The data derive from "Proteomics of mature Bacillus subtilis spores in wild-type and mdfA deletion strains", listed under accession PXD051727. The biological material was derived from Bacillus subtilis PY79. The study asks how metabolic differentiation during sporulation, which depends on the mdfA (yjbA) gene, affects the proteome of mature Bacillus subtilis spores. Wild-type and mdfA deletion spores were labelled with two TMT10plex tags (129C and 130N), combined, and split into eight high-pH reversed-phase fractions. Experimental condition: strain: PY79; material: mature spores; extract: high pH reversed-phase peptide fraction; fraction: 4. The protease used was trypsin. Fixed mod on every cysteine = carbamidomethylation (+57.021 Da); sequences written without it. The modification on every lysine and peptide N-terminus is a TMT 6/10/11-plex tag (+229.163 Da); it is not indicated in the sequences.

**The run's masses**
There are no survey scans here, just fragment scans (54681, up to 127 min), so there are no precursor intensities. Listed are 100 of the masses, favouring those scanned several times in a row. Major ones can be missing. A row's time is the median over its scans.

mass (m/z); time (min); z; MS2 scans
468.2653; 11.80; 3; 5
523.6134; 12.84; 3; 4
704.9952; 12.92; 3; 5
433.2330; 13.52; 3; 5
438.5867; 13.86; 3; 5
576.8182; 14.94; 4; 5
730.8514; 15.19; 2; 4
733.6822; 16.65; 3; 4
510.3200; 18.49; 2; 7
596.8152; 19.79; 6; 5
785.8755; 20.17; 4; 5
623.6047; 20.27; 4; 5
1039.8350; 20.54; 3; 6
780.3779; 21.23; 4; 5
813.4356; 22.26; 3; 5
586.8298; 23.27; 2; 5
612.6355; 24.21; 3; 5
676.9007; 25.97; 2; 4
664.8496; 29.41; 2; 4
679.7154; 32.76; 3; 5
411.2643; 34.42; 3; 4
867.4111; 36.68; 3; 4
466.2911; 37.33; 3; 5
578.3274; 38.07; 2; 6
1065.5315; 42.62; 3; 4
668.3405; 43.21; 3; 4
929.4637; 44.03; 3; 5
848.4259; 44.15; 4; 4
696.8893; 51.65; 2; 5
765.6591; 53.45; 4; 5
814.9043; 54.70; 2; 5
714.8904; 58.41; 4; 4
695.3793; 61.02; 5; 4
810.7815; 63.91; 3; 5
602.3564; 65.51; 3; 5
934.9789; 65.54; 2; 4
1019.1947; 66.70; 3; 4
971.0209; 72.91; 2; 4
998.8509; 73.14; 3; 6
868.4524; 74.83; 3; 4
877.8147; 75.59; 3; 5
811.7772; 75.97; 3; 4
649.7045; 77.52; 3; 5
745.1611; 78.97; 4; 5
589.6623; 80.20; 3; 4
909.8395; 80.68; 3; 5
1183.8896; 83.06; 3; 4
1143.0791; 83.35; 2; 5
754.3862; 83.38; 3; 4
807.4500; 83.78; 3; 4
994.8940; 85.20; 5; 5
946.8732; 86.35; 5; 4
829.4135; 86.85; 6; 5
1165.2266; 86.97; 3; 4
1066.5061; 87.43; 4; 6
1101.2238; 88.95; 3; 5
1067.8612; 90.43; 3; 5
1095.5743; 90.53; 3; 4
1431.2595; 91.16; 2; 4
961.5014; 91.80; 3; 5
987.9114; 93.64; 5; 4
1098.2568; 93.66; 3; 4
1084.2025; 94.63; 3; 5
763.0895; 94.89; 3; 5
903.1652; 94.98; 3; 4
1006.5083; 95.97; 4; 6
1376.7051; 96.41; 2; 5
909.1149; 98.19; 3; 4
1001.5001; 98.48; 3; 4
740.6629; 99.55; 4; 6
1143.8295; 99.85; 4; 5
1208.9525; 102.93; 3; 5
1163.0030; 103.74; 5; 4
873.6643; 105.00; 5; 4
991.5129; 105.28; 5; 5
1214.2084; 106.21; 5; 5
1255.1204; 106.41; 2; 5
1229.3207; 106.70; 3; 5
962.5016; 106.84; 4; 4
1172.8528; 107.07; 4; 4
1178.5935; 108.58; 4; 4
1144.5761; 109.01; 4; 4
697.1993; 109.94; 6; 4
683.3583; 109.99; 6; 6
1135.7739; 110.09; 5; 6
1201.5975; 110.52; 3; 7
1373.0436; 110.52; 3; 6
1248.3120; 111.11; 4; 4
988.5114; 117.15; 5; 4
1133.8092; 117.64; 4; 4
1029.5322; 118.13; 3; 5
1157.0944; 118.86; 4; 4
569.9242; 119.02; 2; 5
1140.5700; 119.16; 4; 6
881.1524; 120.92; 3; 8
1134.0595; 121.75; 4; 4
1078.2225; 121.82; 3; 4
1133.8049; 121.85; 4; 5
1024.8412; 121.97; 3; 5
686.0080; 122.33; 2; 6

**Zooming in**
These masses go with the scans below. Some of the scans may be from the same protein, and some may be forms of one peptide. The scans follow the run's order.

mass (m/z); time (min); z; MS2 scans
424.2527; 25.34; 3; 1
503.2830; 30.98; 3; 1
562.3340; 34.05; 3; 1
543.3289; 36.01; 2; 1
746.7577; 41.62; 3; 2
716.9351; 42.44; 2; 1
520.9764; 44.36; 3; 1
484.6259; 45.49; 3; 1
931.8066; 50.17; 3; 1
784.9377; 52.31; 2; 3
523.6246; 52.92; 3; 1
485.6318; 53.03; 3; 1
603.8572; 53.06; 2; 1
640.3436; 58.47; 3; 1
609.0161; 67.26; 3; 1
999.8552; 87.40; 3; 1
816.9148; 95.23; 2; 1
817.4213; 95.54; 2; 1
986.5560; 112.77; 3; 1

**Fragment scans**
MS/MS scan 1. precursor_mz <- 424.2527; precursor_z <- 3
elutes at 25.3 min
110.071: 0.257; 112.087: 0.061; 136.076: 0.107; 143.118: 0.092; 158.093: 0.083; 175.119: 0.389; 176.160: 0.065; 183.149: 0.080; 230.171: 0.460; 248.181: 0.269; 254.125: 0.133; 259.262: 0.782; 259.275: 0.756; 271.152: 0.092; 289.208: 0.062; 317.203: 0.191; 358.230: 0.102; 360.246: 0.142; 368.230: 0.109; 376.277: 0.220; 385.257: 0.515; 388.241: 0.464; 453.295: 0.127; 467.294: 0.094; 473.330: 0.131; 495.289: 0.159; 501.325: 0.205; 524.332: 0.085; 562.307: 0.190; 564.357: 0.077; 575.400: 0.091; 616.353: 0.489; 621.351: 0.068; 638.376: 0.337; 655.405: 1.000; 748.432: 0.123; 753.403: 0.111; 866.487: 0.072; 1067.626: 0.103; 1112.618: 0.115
Assigned peaks: 175.119 [y1] | 385.257 [y3] | 655.405 [y5] | 317.203 [b1] | 388.241 [b2] | 501.325 [b3] | 616.353 [b4] | 158.093 [y1-NH3] | 368.230 [y3-NH3] | 524.332 [y4-NH3] | 638.376 [y5-NH3] | 753.403 [y6-NH3] | 866.487 [y7-NH3] | 289.208 [a1] | 360.246 [a2] | 473.330 [a3] | 271.152 [int NR] | 112.087 [imm(R-NH3)] | 230.171 [cleaved tag]
Candidate peptides:
* SALDNRPLR [confident]
Source protein: UvrABC system protein B (uvrB, P37954)

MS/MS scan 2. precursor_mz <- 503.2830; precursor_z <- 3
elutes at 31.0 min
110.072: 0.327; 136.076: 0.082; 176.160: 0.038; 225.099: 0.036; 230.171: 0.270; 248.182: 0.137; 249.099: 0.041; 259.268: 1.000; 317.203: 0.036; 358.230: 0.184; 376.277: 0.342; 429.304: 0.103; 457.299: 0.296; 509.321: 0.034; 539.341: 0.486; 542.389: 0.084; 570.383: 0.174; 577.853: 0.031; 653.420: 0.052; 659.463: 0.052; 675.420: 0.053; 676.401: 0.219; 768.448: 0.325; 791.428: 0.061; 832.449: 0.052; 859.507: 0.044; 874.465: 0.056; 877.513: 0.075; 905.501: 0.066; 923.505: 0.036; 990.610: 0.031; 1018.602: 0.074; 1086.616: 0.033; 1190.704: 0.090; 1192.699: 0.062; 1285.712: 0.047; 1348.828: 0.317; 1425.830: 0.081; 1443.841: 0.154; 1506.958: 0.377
Assigned peaks: 376.277 [y1] | 539.341 [y2] | 676.401 [y3] | 791.428 [y4] | 358.230 [b1] | 457.299 [b2] | 570.383 [b3] | 832.449 [b5] | 874.465 [y5-CH4SO] | 1086.616 [y7-CH4SO] | 653.420 [b4-CH4SO] | 768.448 [b5-CH4SO] | 429.304 [a2] | 542.389 [a3] | 110.072 [imm(H)] | 136.076 [imm(Y)] | 230.171 [cleaved tag]
Candidate peptides:
* QVIM(+15.99)DHYK [confident]
Source protein: Zinc-dependent sulfurtransferase SufU (sufU, O32163)

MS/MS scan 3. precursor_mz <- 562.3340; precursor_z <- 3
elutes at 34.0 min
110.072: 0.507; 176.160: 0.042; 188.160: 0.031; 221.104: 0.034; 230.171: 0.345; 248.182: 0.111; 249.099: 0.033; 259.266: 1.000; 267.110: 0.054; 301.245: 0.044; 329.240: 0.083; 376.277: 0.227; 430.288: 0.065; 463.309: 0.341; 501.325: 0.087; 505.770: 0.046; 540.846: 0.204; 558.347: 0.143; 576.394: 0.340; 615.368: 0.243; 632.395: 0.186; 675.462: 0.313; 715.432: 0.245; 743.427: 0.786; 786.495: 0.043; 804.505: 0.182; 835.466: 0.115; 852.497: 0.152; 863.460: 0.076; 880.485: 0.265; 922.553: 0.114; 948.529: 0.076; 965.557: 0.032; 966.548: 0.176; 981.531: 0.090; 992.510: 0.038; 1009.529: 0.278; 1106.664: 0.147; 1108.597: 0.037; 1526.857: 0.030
Assigned peaks: 376.277 [y1] | 463.309 [y2] | 576.394 [y3] | 675.462 [y4] | 804.505 [y5] | 329.240 [b1] | 430.288 [b2] | 501.325 [b3] | 558.347 [b4] | 615.368 [b5] | 743.427 [b6] | 880.485 [b7] | 1009.529 [b8] | 1108.597 [b9] | 786.495 [y5-H2O] | 863.460 [b7-NH3] | 992.510 [b8-NH3] | 301.245 [a1] | 715.432 [a6] | 852.497 [a7] | 981.531 [a8] | 249.099 [int HE-H2O] | 267.110 [int HE] | 110.072 [imm(H)] | 230.171 [cleaved tag]
Candidate peptides:
* VTAGGQHEVLSK via the M+1 peak [confident]
Source protein: Uncharacterized oxidoreductase YurR (yurR, O32159)

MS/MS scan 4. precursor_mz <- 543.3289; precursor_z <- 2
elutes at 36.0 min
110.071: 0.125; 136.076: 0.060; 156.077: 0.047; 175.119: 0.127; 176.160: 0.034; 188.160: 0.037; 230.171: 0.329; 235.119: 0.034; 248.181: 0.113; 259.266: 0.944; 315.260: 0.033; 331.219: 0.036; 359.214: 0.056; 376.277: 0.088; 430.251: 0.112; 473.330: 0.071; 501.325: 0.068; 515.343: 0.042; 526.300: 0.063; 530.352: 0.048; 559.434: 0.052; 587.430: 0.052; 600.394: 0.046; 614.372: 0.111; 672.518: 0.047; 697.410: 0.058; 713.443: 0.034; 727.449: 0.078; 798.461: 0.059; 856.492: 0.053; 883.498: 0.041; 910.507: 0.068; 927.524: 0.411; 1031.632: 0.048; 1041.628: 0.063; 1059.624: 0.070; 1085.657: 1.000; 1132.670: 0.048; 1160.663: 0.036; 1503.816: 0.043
Assigned peaks: 175.119 [y1] | 727.449 [y7] | 359.214 [b1] | 430.251 [b2] | 697.410 [b5] | 798.461 [b6] | 526.300 [y5-NH3] | 331.219 [a1] | 515.343 [a3] | 1085.657 [prec] | 230.171 [cleaved tag]
Candidate peptides:
* EALPGTIR [likely]
Source protein: Nucleoside diphosphate kinase (ndk, P31103), if the peptide is right

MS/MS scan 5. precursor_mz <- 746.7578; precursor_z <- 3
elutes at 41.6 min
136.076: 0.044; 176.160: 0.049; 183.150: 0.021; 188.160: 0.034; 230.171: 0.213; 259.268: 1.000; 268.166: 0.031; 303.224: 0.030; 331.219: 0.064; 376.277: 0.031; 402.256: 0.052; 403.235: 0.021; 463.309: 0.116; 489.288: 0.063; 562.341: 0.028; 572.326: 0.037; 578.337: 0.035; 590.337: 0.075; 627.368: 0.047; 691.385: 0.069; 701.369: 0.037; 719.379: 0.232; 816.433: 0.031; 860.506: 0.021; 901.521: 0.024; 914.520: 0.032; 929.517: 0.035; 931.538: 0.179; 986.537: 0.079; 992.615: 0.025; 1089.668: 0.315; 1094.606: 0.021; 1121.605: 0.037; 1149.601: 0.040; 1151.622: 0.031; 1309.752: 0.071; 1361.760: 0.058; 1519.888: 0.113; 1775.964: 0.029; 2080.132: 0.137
Assigned peaks: 376.277 [y1] | 463.309 [y2] | 578.337 [y3] | 992.615 [y5] | 1089.668 [y6] | 1309.752 [y8] | 1519.888 [y10] | 331.219 [b1] | 402.256 [b2] | 489.288 [b3] | 590.337 [b4] | 719.379 [b5] | 816.433 [b6] | 929.517 [b7] | 986.537 [b8] | 1149.601 [b9] | 1775.964 [b13] | 572.326 [b4-H2O] | 701.369 [b5-H2O] | 303.224 [a1] | 562.341 [a4] | 691.385 [a5] | 901.521 [a7] | 1121.605 [a9] | 268.166 [int PLG] | 627.368 [int PGKD] | 136.076 [imm(Y)] | 230.171 [cleaved tag]
Candidate peptides:
* TASTEPLGYPGKDSK [confident]
Source protein: Probable anti-sigma-M factor YhdL (yhdL, O07581)

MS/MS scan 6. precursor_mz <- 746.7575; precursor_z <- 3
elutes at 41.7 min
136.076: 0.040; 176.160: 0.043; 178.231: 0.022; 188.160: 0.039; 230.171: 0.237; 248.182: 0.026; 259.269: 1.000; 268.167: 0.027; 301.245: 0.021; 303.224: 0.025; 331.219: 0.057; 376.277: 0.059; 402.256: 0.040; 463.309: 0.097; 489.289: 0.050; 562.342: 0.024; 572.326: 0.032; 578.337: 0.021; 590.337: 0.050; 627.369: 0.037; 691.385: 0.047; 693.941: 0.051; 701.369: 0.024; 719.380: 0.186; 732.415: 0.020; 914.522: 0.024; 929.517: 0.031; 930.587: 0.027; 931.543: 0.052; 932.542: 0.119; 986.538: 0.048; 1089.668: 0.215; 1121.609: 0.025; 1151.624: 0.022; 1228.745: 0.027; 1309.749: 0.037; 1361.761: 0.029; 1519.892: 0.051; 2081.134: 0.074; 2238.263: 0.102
The same precursor as scan 5 and at about the same time. Shared peaks include scan 5's b7, b8, y1, y2, y3, y6, y8 and y10.
Assigned peaks: 376.277 [y1] | 463.309 [y2] | 578.337 [y3] | 1089.668 [y6] | 1309.749 [y8] | 1519.892 [y10] | 331.219 [b1] | 402.256 [b2] | 489.289 [b3] | 590.337 [b4] | 719.380 [b5] | 929.517 [b7] | 986.538 [b8] | 572.326 [b4-H2O] | 701.369 [b5-H2O] | 303.224 [a1] | 562.342 [a4] | 691.385 [a5] | 2238.263 [prec] | 268.167 [int PLG] | 627.369 [int PGKD] | 136.076 [imm(Y)] | 230.171 [cleaved tag]
Candidate peptides:
* TASTEPLGYPGKDSK [confident]
Source protein: Probable anti-sigma-M factor YhdL (yhdL, O07581)

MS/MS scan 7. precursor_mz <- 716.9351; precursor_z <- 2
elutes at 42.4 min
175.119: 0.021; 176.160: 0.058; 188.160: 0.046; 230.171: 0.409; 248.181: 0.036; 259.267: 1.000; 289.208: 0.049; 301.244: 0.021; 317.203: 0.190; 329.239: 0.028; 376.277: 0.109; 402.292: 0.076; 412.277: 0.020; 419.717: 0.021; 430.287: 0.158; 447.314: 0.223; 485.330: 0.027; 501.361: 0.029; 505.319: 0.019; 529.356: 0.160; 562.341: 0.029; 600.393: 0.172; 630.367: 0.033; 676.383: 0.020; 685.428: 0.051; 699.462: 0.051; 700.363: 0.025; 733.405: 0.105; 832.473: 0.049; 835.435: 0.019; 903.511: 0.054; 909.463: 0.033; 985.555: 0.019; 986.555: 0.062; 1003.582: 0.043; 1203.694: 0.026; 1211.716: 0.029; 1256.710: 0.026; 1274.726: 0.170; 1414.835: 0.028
Assigned peaks: 376.277 [y1] | 447.314 [y2] | 562.341 [y3] | 676.383 [y4] | 733.405 [y5] | 832.473 [y6] | 903.511 [y7] | 317.203 [b1] | 430.287 [b2] | 529.356 [b3] | 600.393 [b4] | 699.462 [b5] | 985.555 [b8] | 412.277 [b2-H2O] | 289.208 [a1] | 402.292 [a2] | 501.361 [a3] | 230.171 [cleaved tag] | 986.555 [b8 13C]
Candidate peptides:
* SIVAVGNDAK via the M+1 peak [probable]
Source protein: Cell shape-determining protein MreB (mreB, Q01465)

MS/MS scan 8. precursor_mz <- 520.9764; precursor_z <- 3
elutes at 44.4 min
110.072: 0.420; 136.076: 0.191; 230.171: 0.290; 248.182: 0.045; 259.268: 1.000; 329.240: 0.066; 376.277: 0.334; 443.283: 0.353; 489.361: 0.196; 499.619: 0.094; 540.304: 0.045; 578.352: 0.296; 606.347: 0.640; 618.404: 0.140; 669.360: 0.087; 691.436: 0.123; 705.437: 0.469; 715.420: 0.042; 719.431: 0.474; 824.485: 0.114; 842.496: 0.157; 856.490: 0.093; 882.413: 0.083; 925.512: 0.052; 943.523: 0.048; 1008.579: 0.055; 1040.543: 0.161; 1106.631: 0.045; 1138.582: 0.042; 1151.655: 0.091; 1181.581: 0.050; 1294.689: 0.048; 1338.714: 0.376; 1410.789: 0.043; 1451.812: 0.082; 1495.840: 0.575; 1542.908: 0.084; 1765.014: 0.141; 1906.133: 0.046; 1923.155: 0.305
Assigned peaks: 376.277 [y1] | 489.361 [y2] | 618.404 [y3] | 705.437 [y4] | 842.496 [y5] | 329.240 [b1] | 443.283 [b2] | 606.347 [b3] | 719.431 [b4] | 856.490 [b5] | 943.523 [b6] | 824.485 [y5-H2O] | 925.512 [b6-H2O] | 578.352 [a3] | 691.436 [a4] | 110.072 [imm(H)] | 136.076 [imm(Y)] | 230.171 [cleaved tag]
Candidate peptides:
* VNYLHSEIK [confident]
Source protein: UvrABC system protein B (uvrB, P37954)

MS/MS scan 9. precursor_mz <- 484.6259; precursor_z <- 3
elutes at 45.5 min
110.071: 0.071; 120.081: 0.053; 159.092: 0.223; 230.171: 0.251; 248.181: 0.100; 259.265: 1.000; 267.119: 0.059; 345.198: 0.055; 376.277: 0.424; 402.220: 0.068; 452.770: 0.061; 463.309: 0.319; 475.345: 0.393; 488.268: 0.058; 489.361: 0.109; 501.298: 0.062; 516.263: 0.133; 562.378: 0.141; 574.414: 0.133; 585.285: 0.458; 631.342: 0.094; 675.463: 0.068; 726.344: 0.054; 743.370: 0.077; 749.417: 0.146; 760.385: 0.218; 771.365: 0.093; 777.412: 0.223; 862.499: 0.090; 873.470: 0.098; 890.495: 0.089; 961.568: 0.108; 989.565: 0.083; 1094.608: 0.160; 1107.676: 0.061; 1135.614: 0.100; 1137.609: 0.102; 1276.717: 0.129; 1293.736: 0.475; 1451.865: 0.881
Assigned peaks: 376.277 [y1] | 463.309 [y2] | 562.378 [y3] | 675.463 [y4] | 1107.676 [y7] | 345.198 [b1] | 501.298 [b2] | 777.412 [b4] | 890.495 [b5] | 989.565 [b6] | 631.342 [b3-NH3] | 760.385 [b4-NH3] | 873.470 [b5-NH3] | 749.417 [a4] | 862.499 [a5] | 961.568 [a6] | 1451.865 [prec] | 120.081 [imm(F)] | 230.171 [cleaved tag]
Candidate peptides:
* DRFELVSK [confident]
Source protein: UvrABC system protein B (uvrB, P37954)

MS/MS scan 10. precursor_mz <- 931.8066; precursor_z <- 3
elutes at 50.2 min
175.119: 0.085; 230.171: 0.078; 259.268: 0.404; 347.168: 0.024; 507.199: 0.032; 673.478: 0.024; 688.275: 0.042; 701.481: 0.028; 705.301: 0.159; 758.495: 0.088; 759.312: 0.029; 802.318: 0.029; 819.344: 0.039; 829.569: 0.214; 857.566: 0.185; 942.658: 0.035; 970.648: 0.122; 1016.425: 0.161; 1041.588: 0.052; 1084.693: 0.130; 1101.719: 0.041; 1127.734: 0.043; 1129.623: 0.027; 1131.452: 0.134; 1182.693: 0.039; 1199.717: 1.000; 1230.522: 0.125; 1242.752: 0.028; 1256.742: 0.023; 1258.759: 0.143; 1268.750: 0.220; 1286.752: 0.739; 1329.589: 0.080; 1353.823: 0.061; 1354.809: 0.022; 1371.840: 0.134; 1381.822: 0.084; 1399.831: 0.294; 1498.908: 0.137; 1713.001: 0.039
Assigned peaks: 175.119 [y1] | 347.168 [y3] | 507.199 [y4] | 705.301 [y6] | 819.344 [y7] | 758.495 [b3] | 857.566 [b4] | 970.648 [b5] | 1084.693 [b6] | 1199.717 [b7] | 1286.752 [b8] | 1399.831 [b9] | 1498.908 [b10] | 1713.001 [b12] | 688.275 [y6-NH3] | 802.318 [y7-NH3] | 1016.425 [y9-CH4SO] | 1131.452 [y10-CH4SO] | 1230.522 [y11-CH4SO] | 1329.589 [y12-CH4SO] | 1182.693 [b7-NH3] | 1268.750 [b8-H2O] | 1381.822 [b9-H2O] | 673.478 [a2] | 829.569 [a4] | 942.658 [a5] | 1258.759 [a8] | 1371.840 [a9] | 230.171 [cleaved tag]
Candidate peptides:
* NKGVLNDSIVVDM(+15.99)NNPTCGDR via the M+1 peak [probable]
* NKGVLNDSIVVDM(+15.99)N(+0.98)NPTCGDR [unlikely]
The 1 Da shift has two readings: isotope or deamidation.
Source protein: Zinc-dependent sulfurtransferase SufU (sufU, O32163)

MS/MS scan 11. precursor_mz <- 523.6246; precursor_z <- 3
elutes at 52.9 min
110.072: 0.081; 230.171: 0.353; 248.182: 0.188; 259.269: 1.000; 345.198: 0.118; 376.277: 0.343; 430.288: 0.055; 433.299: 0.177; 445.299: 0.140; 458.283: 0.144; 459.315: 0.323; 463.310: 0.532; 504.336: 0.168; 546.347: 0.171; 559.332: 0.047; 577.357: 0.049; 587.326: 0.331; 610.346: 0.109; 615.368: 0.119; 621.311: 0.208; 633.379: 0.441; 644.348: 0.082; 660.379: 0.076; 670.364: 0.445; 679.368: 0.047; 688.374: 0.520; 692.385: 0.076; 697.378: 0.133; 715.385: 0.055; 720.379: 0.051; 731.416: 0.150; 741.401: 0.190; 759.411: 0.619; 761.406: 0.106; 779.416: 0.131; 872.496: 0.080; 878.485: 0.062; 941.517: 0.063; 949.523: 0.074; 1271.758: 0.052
Assigned peaks: 376.277 [y1] | 463.310 [y2] | 610.346 [y3] | 697.378 [y4] | 345.198 [b1] | 458.283 [b2] | 587.326 [b3] | 688.374 [b4] | 759.411 [b5] | 872.496 [b6] | 445.299 [y2-H2O] | 546.347 [y3-CH4SO] | 633.379 [y4-CH4SO] | 679.368 [y4-H2O] | 670.364 [b4-H2O] | 741.401 [b5-H2O] | 941.517 [b7-H2O] | 430.288 [a2] | 559.332 [a3] | 660.379 [a4] | 731.416 [a5] | 230.171 [cleaved tag]
Candidate peptides:
* DIETALSM(+15.99)SK [confident]
Source protein: Zinc-dependent sulfurtransferase SufU (sufU, O32163)

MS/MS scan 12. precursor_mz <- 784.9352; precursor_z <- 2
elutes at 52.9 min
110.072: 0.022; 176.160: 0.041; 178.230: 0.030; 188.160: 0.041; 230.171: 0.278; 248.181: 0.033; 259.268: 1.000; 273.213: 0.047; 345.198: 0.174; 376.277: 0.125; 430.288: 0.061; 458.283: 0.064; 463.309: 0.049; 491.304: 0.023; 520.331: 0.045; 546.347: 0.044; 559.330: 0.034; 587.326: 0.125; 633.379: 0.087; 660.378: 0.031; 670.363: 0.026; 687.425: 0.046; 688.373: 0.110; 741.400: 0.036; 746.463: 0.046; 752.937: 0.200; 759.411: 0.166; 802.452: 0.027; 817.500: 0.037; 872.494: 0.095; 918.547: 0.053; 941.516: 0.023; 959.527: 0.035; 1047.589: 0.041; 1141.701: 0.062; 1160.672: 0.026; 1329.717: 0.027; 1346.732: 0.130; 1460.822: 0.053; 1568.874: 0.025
Same neutral mass as scan 11, in a different charge state and at about the same time. The peaks in common include scan 11's b1, b2, b3, b4, b5, b6, y1 and y2.
Assigned peaks: 376.277 [y1] | 463.309 [y2] | 345.198 [b1] | 458.283 [b2] | 587.326 [b3] | 688.373 [b4] | 759.411 [b5] | 872.494 [b6] | 959.527 [b7] | 546.347 [y3-CH4SO] | 633.379 [y4-CH4SO] | 746.463 [y5-CH4SO] | 817.500 [y6-CH4SO] | 918.547 [y7-CH4SO] | 1047.589 [y8-CH4SO] | 1160.672 [y9-CH4SO] | 670.363 [b4-H2O] | 741.400 [b5-H2O] | 941.516 [b7-H2O] | 430.288 [a2] | 559.330 [a3] | 660.378 [a4] | 752.937 [prec-CH4SO^2+] | 1568.874 [prec] | 230.171 [cleaved tag]
Candidate peptides:
* DIETALSM(+15.99)SK [confident]
Source protein: Zinc-dependent sulfurtransferase SufU (sufU, O32163)

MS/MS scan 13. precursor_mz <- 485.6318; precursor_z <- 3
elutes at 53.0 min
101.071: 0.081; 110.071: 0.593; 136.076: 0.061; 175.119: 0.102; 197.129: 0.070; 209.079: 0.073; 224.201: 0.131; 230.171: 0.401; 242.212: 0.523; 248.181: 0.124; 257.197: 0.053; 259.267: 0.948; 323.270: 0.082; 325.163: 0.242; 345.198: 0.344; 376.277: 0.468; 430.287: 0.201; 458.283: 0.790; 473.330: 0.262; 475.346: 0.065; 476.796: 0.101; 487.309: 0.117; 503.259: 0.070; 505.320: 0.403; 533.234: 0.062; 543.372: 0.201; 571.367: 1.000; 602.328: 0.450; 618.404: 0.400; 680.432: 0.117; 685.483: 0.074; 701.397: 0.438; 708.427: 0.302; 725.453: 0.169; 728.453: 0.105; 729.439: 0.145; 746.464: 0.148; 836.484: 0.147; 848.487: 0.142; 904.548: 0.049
Assigned peaks: 376.277 [y1] | 505.320 [y2] | 618.404 [y3] | 746.464 [y4] | 345.198 [b1] | 458.283 [b2] | 571.367 [b3] | 708.427 [b4] | 836.484 [b5] | 487.309 [y2-H2O] | 728.453 [y4-H2O] | 729.439 [y4-NH3] | 430.287 [a2] | 543.372 [a3] | 680.432 [a4] | 101.071 [imm(Q)] | 110.071 [imm(H)] | 230.171 [cleaved tag]
Candidate peptides:
* DLIHQLEK via the M+1 peak [confident]
Source protein: Uncharacterized oxidoreductase YurR (yurR, O32159)

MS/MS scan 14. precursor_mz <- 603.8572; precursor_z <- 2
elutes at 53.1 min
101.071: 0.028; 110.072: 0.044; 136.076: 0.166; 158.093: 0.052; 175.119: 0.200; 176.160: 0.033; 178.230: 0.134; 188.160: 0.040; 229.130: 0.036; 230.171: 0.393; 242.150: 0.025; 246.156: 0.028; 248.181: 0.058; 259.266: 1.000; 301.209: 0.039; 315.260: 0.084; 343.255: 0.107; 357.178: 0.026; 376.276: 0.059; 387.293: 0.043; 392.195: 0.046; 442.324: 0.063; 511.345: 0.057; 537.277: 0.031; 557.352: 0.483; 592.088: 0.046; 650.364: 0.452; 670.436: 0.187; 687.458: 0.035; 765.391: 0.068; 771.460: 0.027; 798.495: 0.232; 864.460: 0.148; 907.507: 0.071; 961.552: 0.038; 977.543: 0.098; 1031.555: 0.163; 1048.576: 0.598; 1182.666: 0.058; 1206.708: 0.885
Assigned peaks: 175.119 [y1] | 246.156 [y2] | 537.277 [y4] | 650.364 [y5] | 765.391 [y6] | 864.460 [y7] | 343.255 [b1] | 442.324 [b2] | 557.352 [b3] | 670.436 [b4] | 798.495 [b5] | 961.552 [b6] | 158.093 [y1-NH3] | 229.130 [y2-NH3] | 392.195 [y3-NH3] | 315.260 [a1] | 1206.708 [prec] | 357.178 [int DIQ] | 101.071 [imm(Q)] | 136.076 [imm(Y)] | 230.171 [cleaved tag]
Candidate peptides:
* LVDIQYAR [confident]
Source protein: UvrABC system protein B (uvrB, P37954)

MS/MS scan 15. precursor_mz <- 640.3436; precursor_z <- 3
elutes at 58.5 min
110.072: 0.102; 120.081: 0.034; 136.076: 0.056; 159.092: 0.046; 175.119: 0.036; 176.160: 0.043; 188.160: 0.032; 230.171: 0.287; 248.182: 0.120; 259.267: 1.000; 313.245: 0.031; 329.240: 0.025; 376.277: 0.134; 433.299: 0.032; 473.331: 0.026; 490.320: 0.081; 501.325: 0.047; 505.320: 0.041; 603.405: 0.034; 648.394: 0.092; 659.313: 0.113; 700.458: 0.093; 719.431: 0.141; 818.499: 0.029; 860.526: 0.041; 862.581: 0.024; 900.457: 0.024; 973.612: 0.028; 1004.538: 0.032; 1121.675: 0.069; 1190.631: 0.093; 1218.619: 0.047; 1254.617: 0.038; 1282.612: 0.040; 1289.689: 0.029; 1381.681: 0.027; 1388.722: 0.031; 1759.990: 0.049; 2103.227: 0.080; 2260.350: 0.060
Assigned peaks: -
Candidate peptides: no peptide assigned
Several fragments fit a peptide of similar m/z: TVAFAVSDGALPSNEGR, 3+, precursor 640.67. Ions: 175.119 [y1] | 501.325 [b3] | 648.394 [b4] | 659.313 [y6] | 719.431 [b5] | 818.499 [b6] | 900.457 [y9]

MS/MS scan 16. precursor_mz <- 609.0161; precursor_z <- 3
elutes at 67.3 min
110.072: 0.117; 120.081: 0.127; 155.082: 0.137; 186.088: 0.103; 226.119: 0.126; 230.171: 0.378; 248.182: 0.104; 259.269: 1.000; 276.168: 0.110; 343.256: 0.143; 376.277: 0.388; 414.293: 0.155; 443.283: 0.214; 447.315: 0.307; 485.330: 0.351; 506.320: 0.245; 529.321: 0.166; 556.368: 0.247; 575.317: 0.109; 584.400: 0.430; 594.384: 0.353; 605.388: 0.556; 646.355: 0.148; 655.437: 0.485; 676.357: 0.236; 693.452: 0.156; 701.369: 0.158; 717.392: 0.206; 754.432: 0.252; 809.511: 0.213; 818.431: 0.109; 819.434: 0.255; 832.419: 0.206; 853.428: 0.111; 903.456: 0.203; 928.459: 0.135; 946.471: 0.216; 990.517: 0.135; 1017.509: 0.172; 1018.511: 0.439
Assigned peaks: 276.168 [y2] | 575.317 [y5] | 646.355 [y6] | 717.392 [y7] | 832.419 [y8] | 903.456 [y9] | 414.293 [b2] | 485.330 [b3] | 584.400 [b4] | 655.437 [b5] | 809.511 [b7] | 226.119 [int APG] | 230.171 [cleaved tag]
Candidate peptides:
* ALAVAPGLADAAAVETR [confident]
Source protein: Uncharacterized oxidoreductase YurR (yurR, O32159)

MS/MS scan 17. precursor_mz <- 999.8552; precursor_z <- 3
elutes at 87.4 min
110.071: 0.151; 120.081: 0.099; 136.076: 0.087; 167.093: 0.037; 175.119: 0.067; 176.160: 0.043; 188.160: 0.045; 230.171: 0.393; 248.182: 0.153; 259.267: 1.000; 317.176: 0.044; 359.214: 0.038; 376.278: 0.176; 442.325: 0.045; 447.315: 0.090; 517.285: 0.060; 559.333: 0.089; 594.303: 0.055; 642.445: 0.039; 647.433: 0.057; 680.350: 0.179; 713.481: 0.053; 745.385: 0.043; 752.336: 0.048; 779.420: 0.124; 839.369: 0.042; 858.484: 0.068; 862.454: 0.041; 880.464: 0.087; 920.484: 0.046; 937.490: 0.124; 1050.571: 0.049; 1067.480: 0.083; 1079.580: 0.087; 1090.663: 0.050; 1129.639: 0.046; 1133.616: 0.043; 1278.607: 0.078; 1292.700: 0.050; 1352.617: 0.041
Assigned peaks: 175.119 [y1] | 1090.663 [y8] | 359.214 [b1] | 752.336 [b4] | 839.369 [b5] | 1067.480 [b7] | 1352.617 [b10] | 120.081 [imm(F)] | 136.076 [imm(Y)] | 230.171 [cleaved tag]
Candidate peptides:
* EYDDSIDLGDIEALQGVSKFPAR via the M+1 peak [possible]
* EYDDSIDLGDIEALQ(+0.98)GVSKFPAR [unlikely]
The 1 Da shift has two readings: isotope or deamidation.
Source protein: Zinc-dependent sulfurtransferase SufU (sufU, O32163)

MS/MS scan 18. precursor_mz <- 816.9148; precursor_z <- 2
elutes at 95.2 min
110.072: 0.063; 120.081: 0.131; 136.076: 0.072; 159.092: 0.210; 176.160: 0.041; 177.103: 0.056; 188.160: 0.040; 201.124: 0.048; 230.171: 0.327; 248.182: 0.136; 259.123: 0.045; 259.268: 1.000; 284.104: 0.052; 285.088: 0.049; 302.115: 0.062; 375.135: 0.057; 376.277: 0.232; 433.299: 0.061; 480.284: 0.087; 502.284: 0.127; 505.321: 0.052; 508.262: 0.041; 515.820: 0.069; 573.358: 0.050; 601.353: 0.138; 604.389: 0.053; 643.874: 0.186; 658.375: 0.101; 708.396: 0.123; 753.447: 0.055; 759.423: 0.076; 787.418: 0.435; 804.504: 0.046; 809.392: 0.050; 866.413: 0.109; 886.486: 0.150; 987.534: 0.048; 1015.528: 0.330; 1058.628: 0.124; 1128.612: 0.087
Assigned peaks: 502.284 [b3] | 601.353 [b4] | 658.375 [b5] | 787.418 [b6] | 886.486 [b7] | 1015.528 [b8] | 1128.612 [b9] | 302.115 [y2-NH3] | 573.358 [a4] | 759.423 [a6] | 987.534 [a8] | 159.092 [imm(W)] | 230.171 [cleaved tag]
Candidate peptides:
* SANVGEVELWNW [confident]
Source protein: Probable anti-sigma-M factor YhdL (yhdL, O07581)

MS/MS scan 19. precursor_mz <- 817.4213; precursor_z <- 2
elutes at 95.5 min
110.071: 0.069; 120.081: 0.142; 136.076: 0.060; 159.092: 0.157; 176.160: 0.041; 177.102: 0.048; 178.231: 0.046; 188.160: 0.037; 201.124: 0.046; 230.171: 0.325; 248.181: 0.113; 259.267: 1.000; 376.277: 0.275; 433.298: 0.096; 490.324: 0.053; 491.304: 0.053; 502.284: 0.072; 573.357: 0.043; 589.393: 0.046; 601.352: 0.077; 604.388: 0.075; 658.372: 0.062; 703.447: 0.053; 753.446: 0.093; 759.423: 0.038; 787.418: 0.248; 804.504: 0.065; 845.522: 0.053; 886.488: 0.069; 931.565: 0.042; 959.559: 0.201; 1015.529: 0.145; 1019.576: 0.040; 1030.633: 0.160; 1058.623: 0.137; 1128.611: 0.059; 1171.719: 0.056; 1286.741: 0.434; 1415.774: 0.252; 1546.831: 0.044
Assigned peaks: 502.284 [b3] | 601.352 [b4] | 658.372 [b5] | 787.418 [b6] | 886.488 [b7] | 1015.529 [b8] | 1128.611 [b9] | 573.357 [a4] | 759.423 [a6] | 159.092 [imm(W)] | 230.171 [cleaved tag]
Candidate peptides:
* SANVGEVELWNW via the M+1 peak [probable]
Source protein: Probable anti-sigma-M factor YhdL (yhdL, O07581)

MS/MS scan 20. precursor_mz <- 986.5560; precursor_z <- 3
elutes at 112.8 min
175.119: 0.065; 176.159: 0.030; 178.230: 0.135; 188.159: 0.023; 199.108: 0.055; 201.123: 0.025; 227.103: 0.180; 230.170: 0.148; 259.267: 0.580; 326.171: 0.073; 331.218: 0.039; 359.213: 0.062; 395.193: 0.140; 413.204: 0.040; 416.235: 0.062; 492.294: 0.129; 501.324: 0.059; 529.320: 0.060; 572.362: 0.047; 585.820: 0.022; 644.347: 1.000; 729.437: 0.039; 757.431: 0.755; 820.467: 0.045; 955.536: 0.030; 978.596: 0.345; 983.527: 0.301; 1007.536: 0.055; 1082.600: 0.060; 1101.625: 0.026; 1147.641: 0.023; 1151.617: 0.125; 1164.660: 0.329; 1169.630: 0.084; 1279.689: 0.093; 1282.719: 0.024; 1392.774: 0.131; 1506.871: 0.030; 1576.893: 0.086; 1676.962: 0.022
Assigned peaks: 175.119 [y1] | 492.294 [y4] | 978.596 [y6] | 1164.660 [y8] | 1279.689 [y9] | 1392.774 [y10] | 1576.893 [y12] | 359.213 [b1] | 416.235 [b2] | 529.320 [b3] | 644.347 [b4] | 757.431 [b5] | 983.527 [b7] | 1082.600 [b8] | 1169.630 [b9] | 1282.719 [b10] | 1147.641 [y8-NH3] | 1151.617 [b9-H2O] | 331.218 [a1] | 501.324 [a3] | 729.437 [a5] | 955.536 [a7] | 199.108 [int PE-CO] | 201.123 [int SL] | 227.103 [int PE] | 326.171 [int DIP] | 413.204 [int PEVS] | 230.170 [cleaved tag]
Candidate peptides:
* EGLDIPEVSLVAILDADKEGFLR [confident]
Source protein: UvrABC system protein B (uvrB, P37954)

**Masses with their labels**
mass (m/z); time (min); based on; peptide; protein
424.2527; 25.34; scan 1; SALDNRPLR; uvrB
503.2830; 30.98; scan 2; QVIM(+15.99)DHYK; sufU
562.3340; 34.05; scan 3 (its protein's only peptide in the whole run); VTAGGQHEVLSK via the M+1 peak; yurR (rests on one peptide)
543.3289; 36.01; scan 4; EALPGTIR (uncertain); ndk, if the peptide is right
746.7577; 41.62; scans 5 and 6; TASTEPLGYPGKDSK; yhdL
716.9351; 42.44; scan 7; SIVAVGNDAK via the M+1 peak; mreB
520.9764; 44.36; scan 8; VNYLHSEIK; uvrB
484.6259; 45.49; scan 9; DRFELVSK; uvrB
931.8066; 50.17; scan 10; NKGVLNDSIVVDM(+15.99)NNPTCGDR via the M+1 peak; sufU
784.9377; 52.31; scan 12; DIETALSM(+15.99)SK; sufU
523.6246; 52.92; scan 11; DIETALSM(+15.99)SK; sufU
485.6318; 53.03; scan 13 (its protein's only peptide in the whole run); DLIHQLEK via the M+1 peak; yurR (rests on one peptide)
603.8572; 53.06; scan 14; LVDIQYAR; uvrB
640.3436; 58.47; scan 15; unknown; -
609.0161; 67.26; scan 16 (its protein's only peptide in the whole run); ALAVAPGLADAAAVETR; yurR (rests on one peptide)
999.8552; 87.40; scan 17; EYDDSIDLGDIEALQGVSKFPAR via the M+1 peak (uncertain); sufU
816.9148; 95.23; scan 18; SANVGEVELWNW; yhdL
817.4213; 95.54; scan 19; SANVGEVELWNW via the M+1 peak; yhdL
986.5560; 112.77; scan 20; EGLDIPEVSLVAILDADKEGFLR; uvrB

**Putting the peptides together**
- Scans 1, 8, 9, 14 and 20: 5 peptides of UvrABC system protein B (uvrB, P37954). These scans cover residues 3-10, 176-183, 370-378, 472-480 and 507-529 of its 661 residues.
- Scans 2, 10, 11, 12 and 17: 4 peptides of Zinc-dependent sulfurtransferase SufU (sufU, O32163). These scans cover residues 13-20, 24-44, 84-93 and 103-125 of its 147 residues.
- Scans 3, 13 and 16: 3 peptides of Uncharacterized oxidoreductase YurR (yurR, O32159). These scans cover residues 71-78 and 277-305 of its 372 residues.
- Scans 5, 6, 18 and 19: 2 peptides of Probable anti-sigma-M factor YhdL (yhdL, O07581). These scans cover residues 255-269 and 347-358 of its 358 residues.